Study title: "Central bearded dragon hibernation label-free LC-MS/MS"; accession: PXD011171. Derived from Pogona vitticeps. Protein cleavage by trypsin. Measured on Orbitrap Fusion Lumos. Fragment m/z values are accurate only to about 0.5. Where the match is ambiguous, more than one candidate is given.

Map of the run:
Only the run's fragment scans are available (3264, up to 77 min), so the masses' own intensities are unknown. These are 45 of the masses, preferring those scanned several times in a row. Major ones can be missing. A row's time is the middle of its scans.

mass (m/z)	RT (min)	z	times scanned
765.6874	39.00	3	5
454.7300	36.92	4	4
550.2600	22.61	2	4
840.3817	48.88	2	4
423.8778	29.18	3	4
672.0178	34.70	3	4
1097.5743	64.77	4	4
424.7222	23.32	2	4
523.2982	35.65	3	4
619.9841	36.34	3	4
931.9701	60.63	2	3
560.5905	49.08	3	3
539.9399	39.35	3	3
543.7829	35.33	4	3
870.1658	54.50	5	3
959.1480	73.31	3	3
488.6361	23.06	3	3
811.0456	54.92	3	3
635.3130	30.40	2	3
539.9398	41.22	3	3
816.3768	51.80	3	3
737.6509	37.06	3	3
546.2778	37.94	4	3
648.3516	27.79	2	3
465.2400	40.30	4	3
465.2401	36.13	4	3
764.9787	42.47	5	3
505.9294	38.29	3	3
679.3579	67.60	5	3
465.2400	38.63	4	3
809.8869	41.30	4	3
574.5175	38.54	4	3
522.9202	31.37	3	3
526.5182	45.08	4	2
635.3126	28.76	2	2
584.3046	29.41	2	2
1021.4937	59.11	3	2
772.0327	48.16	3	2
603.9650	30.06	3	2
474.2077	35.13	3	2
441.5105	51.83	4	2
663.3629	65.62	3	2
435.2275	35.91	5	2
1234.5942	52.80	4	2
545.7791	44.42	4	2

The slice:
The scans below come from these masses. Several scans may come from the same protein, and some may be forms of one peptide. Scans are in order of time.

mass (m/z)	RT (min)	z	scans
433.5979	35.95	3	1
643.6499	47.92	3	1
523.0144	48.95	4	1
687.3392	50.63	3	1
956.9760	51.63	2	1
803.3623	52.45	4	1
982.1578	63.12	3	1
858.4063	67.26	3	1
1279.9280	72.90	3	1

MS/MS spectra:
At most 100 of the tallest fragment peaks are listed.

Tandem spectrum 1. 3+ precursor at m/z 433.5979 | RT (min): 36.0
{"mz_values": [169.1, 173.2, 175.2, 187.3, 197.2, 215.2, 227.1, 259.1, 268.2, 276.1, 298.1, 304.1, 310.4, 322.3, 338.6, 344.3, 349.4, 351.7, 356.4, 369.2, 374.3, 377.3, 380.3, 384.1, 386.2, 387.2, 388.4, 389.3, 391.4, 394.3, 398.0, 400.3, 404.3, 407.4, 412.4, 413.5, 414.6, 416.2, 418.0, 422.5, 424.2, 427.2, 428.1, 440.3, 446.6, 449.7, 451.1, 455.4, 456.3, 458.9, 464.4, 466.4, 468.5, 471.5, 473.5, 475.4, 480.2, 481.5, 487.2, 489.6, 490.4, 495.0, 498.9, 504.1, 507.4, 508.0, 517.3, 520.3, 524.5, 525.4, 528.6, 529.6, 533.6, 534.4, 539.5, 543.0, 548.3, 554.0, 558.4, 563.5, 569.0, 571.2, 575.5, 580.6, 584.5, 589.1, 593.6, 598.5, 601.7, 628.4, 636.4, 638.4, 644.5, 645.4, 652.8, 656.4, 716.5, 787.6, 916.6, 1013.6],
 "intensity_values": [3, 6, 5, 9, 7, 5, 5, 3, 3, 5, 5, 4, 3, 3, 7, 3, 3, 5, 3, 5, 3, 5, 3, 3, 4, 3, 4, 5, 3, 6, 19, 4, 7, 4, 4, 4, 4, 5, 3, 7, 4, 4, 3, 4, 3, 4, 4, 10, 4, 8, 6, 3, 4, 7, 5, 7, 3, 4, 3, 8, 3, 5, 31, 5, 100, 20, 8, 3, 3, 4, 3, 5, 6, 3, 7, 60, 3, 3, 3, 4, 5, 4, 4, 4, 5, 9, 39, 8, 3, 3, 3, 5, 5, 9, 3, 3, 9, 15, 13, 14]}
First choice: ITAPEAAKKITR (confidence 99%)
Protein: Coagulation factor IX (LOC110084962, A0A6J0UI04)
Fragment ions: 175.2 y1, 187.3 a2, 215.2 b2, 268.2 b3-H2O, 276.1 y2, 389.3 y3, 458.9 y8 2+, 507.4 y9 2+, 517.3 y4, 543.0 y10 2+, 593.6 y11 2+, 645.4 y5, 716.5 y6, 787.6 y7, 916.6 y8, 1013.6 y9

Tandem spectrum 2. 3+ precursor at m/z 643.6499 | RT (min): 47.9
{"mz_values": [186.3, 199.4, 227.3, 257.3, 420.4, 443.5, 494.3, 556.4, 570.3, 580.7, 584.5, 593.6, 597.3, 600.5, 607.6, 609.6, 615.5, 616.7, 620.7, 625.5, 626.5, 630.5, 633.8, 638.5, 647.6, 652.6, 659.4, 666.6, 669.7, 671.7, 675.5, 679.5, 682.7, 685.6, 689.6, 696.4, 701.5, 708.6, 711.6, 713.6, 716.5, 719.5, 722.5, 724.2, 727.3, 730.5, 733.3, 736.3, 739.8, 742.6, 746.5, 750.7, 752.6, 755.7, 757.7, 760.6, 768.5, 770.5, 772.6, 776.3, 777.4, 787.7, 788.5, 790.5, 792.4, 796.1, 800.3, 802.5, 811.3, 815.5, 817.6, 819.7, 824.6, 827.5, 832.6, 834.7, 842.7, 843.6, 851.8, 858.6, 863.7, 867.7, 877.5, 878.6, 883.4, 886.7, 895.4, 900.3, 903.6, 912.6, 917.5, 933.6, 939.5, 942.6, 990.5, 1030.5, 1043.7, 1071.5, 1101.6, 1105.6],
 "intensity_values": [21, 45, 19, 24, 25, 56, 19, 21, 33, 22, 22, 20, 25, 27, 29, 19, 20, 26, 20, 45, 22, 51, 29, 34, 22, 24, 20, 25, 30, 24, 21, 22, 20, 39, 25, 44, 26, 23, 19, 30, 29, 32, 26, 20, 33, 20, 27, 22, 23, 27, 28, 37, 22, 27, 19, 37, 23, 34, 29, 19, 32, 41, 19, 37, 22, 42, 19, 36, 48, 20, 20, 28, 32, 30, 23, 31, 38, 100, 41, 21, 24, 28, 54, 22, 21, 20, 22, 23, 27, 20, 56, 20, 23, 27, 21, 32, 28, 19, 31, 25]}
First choice: LIQGM[Oxidation]HQDLSC[Carbamidomethyl]PIC[Carbamidomethyl]LK (confidence 99%)
Protein: Tripartite motif-containing protein 72 (TRIM72, A0A6J0UQD9)
Fragment ions: 199.4 a2, 227.3 b2, 420.4 y3, 570.3 b10 2+, 630.5 y5, 696.4 b6, 755.7 b13 2+, 787.7 y13 2+, 790.5 y6, 824.6 b7, 851.8 y14 2+, 877.5 y7, 878.6 y7 iso1, 939.5 b8, 1105.6 y9

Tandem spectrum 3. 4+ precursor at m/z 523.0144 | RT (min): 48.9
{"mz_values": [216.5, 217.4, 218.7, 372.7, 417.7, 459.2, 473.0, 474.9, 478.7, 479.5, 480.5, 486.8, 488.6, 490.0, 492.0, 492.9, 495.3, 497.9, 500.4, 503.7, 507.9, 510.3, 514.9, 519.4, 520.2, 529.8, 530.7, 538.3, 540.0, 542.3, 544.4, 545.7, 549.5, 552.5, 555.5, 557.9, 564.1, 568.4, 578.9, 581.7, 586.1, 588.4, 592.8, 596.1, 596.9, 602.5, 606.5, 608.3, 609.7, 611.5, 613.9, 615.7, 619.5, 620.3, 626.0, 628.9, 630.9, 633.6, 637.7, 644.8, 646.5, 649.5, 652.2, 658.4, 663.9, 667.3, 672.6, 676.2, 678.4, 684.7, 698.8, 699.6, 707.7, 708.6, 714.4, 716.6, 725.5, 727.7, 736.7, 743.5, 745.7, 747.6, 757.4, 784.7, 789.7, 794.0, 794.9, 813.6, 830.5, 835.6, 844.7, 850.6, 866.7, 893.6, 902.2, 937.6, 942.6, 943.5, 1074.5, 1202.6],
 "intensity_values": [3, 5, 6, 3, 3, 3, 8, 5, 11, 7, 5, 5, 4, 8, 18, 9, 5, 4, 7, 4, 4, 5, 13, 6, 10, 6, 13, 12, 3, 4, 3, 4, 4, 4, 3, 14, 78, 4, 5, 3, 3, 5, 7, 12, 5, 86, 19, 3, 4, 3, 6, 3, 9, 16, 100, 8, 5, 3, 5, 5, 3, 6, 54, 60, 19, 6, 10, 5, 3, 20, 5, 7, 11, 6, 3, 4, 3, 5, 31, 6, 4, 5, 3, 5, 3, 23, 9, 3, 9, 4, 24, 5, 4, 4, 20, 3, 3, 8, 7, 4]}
First choice: TNADTDGLVKMLSHKSTDR (confidence 99%)
Protein: Dihydrolipoyl dehydrogenase (DLD, A0A6J0SFW3)
Fragment ions: 538.3 y9 2+ or b15 3+, 606.5 y5, 658.4 b7-NH3, 736.7 y13 2+, 743.5 y6, 794.0 y14 2+, 830.5 y7, 844.7 y15 2+, 902.2 y16 2+, 937.6 y17 2+, 943.5 y8

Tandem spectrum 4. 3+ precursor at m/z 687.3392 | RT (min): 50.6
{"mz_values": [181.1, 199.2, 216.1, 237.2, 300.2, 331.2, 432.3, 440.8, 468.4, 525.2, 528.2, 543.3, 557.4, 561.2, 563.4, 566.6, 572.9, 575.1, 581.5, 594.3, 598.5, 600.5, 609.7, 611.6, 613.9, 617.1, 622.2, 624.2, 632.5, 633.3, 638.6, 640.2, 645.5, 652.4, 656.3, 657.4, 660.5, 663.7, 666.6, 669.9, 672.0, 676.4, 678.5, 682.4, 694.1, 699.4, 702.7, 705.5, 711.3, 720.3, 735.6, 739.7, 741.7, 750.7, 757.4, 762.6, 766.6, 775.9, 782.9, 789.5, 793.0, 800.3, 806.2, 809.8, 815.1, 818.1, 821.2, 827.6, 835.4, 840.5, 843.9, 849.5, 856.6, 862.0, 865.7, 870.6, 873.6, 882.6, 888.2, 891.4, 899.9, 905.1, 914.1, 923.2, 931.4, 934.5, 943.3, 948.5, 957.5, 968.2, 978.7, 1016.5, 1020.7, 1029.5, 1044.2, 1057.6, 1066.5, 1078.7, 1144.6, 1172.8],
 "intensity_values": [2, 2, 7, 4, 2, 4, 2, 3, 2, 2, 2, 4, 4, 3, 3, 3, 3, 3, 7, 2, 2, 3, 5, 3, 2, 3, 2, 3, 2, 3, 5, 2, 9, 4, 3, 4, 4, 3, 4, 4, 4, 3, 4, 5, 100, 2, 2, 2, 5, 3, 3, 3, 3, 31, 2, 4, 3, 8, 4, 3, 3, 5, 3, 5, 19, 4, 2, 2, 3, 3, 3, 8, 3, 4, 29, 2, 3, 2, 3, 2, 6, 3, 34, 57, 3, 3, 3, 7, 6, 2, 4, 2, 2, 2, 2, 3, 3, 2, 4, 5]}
First choice: SQDTELPGAPENLTFRER (confidence 99%)
Protein: Afadin isoform X1 (AFDN, A0A6J0UT90)
Fragment ions: 216.1 b2, 331.2 b3, 432.3 b4, 561.2 b5, 645.5 y11 2+, 694.1 y12 2+, 750.7 y13 2+, 815.1 y14 2+, 865.7 y15 2+, 914.1 y16-H2O 2+, 923.2 y16 2+

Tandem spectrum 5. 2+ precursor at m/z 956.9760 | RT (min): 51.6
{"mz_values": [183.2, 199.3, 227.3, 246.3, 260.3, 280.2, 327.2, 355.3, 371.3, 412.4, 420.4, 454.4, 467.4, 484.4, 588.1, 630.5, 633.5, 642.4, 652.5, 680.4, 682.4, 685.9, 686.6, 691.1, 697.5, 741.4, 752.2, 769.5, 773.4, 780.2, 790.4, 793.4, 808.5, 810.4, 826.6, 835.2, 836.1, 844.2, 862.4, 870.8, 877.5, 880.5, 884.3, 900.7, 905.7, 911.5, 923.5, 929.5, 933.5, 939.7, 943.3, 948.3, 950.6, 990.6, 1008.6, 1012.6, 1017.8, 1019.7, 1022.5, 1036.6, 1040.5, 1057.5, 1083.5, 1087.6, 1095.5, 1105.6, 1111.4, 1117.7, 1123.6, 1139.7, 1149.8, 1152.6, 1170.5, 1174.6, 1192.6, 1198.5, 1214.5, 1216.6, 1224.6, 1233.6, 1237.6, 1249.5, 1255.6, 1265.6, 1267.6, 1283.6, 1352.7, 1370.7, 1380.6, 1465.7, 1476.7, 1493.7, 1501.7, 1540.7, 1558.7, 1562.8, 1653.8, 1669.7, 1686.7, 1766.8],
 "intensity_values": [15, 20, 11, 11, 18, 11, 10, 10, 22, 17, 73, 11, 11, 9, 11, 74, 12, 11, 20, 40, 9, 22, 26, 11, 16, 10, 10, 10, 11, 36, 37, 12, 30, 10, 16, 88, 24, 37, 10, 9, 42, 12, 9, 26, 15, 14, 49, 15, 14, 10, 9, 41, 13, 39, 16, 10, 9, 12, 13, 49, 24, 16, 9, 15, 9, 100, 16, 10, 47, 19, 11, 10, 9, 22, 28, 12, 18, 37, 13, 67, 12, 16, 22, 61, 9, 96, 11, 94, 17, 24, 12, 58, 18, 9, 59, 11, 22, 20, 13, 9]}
Against scan 2, this peptide measures about 15.99 Da lighter. Recurring here: that scan's b2, y3, y5, y6, y7 and y9. Shifted by that mass, divided by the ion's charge: scan 2's b6 to 680.4, b7 to 808.5, b8 to 923.5, y13 2+ to 780.2, y14 2+ to 844.2.
First choice: LIQGMHQDLSC[Carbamidomethyl]PIC[Carbamidomethyl]LK (confidence 99%)
Protein: Tripartite motif-containing protein 72 (TRIM72, A0A6J0UQD9)
Fragment ions: 227.3 b2, 260.3 y2, 327.2 a3, 355.3 b3, 412.4 b4, 420.4 y3, 630.5 y5, 652.5 a6, 680.4 b6, 685.9 y11 2+, 773.4 y6-NH3, 780.2 y13 2+, 790.4 y6, 808.5 b7, 844.2 y14 2+, 877.5 y7, 900.7 y15 2+, 923.5 b8, 948.3 precursor-H2O 2+, 990.6 y8, 1008.6 a9, 1036.6 b9, 1087.6 y9-H2O, 1105.6 y9, 1123.6 b10, 1216.6 y10-NH3, 1233.6 y10, 1255.6 a11, 1265.6 b11-H2O, 1283.6 b11, 1352.7 y11-H2O or a12, 1370.7 y11, 1380.6 b12, 1476.7 b13-NH3, 1493.7 b13, 1501.7 y12, 1540.7 y13-H2O, 1558.7 y13, 1653.8 b14, 1686.7 y14, 1766.8 b15

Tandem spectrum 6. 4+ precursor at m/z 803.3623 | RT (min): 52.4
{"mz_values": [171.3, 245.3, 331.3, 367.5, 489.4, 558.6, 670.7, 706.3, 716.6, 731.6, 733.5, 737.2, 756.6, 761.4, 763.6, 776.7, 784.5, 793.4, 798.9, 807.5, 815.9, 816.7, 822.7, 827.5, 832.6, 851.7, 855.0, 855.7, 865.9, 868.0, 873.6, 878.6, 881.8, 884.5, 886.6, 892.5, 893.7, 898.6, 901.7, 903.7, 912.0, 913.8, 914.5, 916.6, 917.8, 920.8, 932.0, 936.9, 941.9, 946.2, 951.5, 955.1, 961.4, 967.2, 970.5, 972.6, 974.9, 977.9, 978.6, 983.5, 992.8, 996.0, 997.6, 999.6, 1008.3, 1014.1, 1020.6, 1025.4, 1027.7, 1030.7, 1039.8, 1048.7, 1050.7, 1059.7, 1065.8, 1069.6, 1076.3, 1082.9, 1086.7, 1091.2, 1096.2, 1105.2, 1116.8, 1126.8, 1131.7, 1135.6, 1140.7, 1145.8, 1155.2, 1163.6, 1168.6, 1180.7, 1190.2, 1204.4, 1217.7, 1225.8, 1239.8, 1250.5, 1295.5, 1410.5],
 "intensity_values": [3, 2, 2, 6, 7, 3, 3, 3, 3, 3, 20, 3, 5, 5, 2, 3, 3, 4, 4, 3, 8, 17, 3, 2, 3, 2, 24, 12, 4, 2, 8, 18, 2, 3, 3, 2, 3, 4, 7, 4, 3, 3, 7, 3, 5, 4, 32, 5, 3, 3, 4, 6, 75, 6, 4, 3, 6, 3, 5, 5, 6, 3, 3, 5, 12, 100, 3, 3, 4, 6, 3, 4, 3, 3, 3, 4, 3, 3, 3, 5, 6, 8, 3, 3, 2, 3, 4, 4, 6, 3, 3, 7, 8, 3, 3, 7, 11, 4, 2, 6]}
First choice: AVC[Carbamidomethyl]SC[Carbamidomethyl]APGYRLDDDQRGC[Carbamidomethyl]VPTVPFPC[Carbamidomethyl]GR (confidence 98%)
Protein: Coagulation factor IX (LOC110084962, A0A6J0UI04)
Fragment ions: 331.3 b3, 733.5 y6 or b13 2+, 815.9 y14 2+, 816.7 y21-H2O 3+ or y21-NH3 3+, 855.0 b15 2+ or y22 3+, 873.6 y15 2+, 878.6 y23 3+, 932.0 y24 3+, 961.4 b17 2+, 1008.3 y26-H2O 3+, 1014.1 y26 3+, 1239.8 b22 2+

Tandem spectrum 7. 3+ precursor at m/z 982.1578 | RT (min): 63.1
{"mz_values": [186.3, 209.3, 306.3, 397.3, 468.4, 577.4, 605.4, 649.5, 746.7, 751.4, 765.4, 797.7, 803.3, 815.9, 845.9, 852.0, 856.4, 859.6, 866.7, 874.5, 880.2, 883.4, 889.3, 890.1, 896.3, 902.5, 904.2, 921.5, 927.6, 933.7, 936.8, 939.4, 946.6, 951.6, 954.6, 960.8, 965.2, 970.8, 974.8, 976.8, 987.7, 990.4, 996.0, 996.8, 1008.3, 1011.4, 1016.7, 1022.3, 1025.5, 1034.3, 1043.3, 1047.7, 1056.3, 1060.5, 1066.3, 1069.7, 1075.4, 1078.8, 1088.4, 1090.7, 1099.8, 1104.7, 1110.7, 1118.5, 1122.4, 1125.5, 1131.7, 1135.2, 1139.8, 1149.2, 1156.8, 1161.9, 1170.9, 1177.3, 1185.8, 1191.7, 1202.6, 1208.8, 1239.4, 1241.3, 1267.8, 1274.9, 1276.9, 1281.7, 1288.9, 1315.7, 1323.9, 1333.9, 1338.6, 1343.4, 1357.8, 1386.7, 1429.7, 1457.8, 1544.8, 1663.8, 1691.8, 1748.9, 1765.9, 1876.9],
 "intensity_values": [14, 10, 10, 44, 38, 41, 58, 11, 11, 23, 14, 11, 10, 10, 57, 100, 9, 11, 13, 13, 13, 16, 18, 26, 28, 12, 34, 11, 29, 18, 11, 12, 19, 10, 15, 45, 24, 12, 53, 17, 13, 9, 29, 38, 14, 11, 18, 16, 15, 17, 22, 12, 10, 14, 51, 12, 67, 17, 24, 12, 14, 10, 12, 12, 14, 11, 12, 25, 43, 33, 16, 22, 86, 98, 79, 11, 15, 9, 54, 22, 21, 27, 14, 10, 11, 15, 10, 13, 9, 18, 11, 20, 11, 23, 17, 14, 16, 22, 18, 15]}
First choice: VC[Carbamidomethyl]HAHPTVSEAFREANLAASFGKAINF (confidence 99%)
Protein: Dihydrolipoyl dehydrogenase (DLD, A0A6J0SFW3)
Fragment ions: 397.3 b3, 468.4 b4, 577.4 a5, 605.4 b5, 649.5 y6, 803.3 b7, 874.5 a8, 902.5 b8, 904.2 b16 2+, 954.6 y9, 960.8 b17 2+, 996.0 b18 2+, 1022.3 y19 2+, 1025.5 y10, 1066.3 b20-H2O 2+, 1075.4 b20 2+, 1118.5 b10, 1122.4 y21 2+, 1139.8 b21-H2O 2+, 1170.9 y22 2+, 1177.3 b22 2+, 1239.4 y23 2+, 1241.3 b23 2+, 1267.8 b24-H2O 2+, 1274.9 y24 2+, 1276.9 b24 2+, 1323.9 y13, 1343.4 y25 2+

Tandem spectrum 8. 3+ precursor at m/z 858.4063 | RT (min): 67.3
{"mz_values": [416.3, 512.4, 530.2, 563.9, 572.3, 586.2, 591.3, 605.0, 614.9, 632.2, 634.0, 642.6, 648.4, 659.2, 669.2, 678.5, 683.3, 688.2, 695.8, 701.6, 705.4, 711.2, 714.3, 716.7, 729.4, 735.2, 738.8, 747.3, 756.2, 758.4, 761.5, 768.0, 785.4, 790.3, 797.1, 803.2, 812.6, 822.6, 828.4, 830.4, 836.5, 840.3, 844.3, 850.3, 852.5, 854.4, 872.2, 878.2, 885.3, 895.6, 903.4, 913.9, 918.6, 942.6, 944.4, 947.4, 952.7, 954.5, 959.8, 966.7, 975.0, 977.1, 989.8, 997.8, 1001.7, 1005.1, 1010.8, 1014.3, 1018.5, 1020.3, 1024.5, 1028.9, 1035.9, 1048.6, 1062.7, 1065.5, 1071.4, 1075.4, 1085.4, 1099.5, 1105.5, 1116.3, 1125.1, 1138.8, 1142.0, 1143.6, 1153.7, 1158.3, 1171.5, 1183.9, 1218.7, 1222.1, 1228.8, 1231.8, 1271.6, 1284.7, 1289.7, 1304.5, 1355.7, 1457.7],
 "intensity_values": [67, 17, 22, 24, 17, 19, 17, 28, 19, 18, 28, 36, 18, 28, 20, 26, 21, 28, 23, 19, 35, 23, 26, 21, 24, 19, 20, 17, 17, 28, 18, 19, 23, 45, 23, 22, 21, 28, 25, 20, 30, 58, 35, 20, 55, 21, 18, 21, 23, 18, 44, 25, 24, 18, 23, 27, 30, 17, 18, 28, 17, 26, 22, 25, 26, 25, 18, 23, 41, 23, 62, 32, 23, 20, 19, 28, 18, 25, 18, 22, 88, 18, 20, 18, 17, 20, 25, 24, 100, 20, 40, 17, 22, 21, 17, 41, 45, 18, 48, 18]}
First choice: GADRMSSFGDFIALSDIC[Carbamidomethyl]DVPTAK (confidence 90%)
Protein: Bifunctional purine biosynthesis protein ATIC (ATIC, A0A6J0U455)
Fragment ions: 416.3 y4, 678.5 b13 2+, 705.4 b7, 790.3 y7, 903.4 y8, 1018.5 y9, 1024.5 b10, 1105.5 y10, 1171.5 b11, 1218.7 y11, 1284.7 b12, 1289.7 y12, 1355.7 b13

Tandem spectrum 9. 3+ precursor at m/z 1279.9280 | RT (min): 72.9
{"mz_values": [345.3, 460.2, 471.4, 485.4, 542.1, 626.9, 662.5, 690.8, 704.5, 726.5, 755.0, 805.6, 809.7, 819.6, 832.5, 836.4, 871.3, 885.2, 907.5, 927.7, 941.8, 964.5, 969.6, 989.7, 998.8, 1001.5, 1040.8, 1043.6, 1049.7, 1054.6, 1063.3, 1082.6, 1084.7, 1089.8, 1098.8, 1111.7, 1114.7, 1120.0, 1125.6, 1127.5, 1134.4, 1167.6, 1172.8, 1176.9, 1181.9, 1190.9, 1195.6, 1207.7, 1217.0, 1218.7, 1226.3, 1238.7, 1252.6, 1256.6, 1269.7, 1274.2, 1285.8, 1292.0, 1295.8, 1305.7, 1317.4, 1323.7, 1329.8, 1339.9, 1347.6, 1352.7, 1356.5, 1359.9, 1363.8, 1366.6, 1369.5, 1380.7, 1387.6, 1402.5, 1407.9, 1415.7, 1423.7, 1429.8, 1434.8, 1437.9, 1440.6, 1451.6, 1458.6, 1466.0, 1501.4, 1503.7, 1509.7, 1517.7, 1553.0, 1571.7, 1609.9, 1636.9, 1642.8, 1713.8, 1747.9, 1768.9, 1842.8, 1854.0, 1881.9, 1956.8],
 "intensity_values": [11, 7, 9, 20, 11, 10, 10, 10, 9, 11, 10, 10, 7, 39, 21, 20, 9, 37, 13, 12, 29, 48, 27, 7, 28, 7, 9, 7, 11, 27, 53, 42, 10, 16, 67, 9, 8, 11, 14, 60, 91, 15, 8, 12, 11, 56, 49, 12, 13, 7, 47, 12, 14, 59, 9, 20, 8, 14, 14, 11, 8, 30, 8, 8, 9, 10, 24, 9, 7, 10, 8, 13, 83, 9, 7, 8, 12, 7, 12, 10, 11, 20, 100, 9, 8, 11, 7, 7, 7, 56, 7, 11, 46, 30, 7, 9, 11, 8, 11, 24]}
First choice: STDRMLGAHILGAGAGEMINEAALAMEYGASC[Carbamidomethyl]EDVAR (confidence 99%)
Protein: Dihydrolipoyl dehydrogenase (DLD, A0A6J0SFW3)
Fragment ions: 345.3 y3, 485.4 b9 2+, 542.1 b10 2+, 626.9 b12 2+, 662.5 b13 2+, 704.5 b6, 726.5 b15 2+, 755.0 b16 2+, 819.6 b17 2+, 832.5 b8, 836.4 y7, 885.2 b18 2+, 907.5 y8, 941.8 b19 2+, 964.5 y9, 969.6 b9, 989.7 b20-H2O 2+, 998.8 b20 2+, 1001.5 b30 3+, 1063.3 b21 2+, 1082.6 b10, 1089.8 b22-H2O 2+, 1098.8 b22 2+, 1127.5 y10, 1134.4 b23 2+, 1181.9 b24-H2O 2+, 1190.9 b24 2+, 1195.6 b11, 1226.3 b25 2+, 1252.6 b12, 1256.6 y11, 1274.2 precursor-H2O 3+, 1292.0 b26 2+, 1295.8 a13, 1305.7 b13-H2O, 1323.7 b13, 1352.7 a14, 1356.5 b27 2+, 1363.8 b14-NH3, 1380.7 b14, 1387.6 y12, 1423.7 a15, 1437.9 b28 2+, 1440.6 y13-H2O, 1451.6 b15, 1458.6 y13, 1503.7 y29 2+, 1571.7 y14, 1609.9 a17, 1642.8 y15, 1713.8 y16, 1768.9 b18, 1842.8 y17, 1881.9 b19, 1956.8 y18

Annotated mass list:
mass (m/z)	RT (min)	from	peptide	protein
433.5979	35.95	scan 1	ITAPEAAKKITR	Coagulation factor IX (A0A6J0UI04)
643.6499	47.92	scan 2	LIQGM[Oxidation]HQDLSC[Carbamidomethyl]PIC[Carbamidomethyl]LK	TRIM72
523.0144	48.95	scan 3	TNADTDGLVKMLSHKSTDR	DLD
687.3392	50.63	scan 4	SQDTELPGAPENLTFRER	AFDN
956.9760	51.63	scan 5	LIQGMHQDLSC[Carbamidomethyl]PIC[Carbamidomethyl]LK	TRIM72
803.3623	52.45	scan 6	AVC[Carbamidomethyl]SC[Carbamidomethyl]APGYRLDDDQRGC[Carbamidomethyl]VPTVPFPC[Carbamidomethyl]GR	Coagulation factor IX (A0A6J0UI04)
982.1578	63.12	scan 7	VC[Carbamidomethyl]HAHPTVSEAFREANLAASFGKAINF	DLD
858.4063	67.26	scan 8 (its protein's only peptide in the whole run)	GADRMSSFGDFIALSDIC[Carbamidomethyl]DVPTAK	ATIC (rests on one peptide)
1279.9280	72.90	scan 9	STDRMLGAHILGAGAGEMINEAALAMEYGASC[Carbamidomethyl]EDVAR	DLD

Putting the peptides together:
- Scans 1 and 6: 2 peptides of Coagulation factor IX (LOC110084962, A0A6J0UI04). These scans cover residues 146-185 of its 459 residues.
- Scans 3, 7 and 9: 3 peptides of Dihydrolipoyl dehydrogenase (DLD, A0A6J0SFW3). These scans cover residues 430-508 of its 508 residues.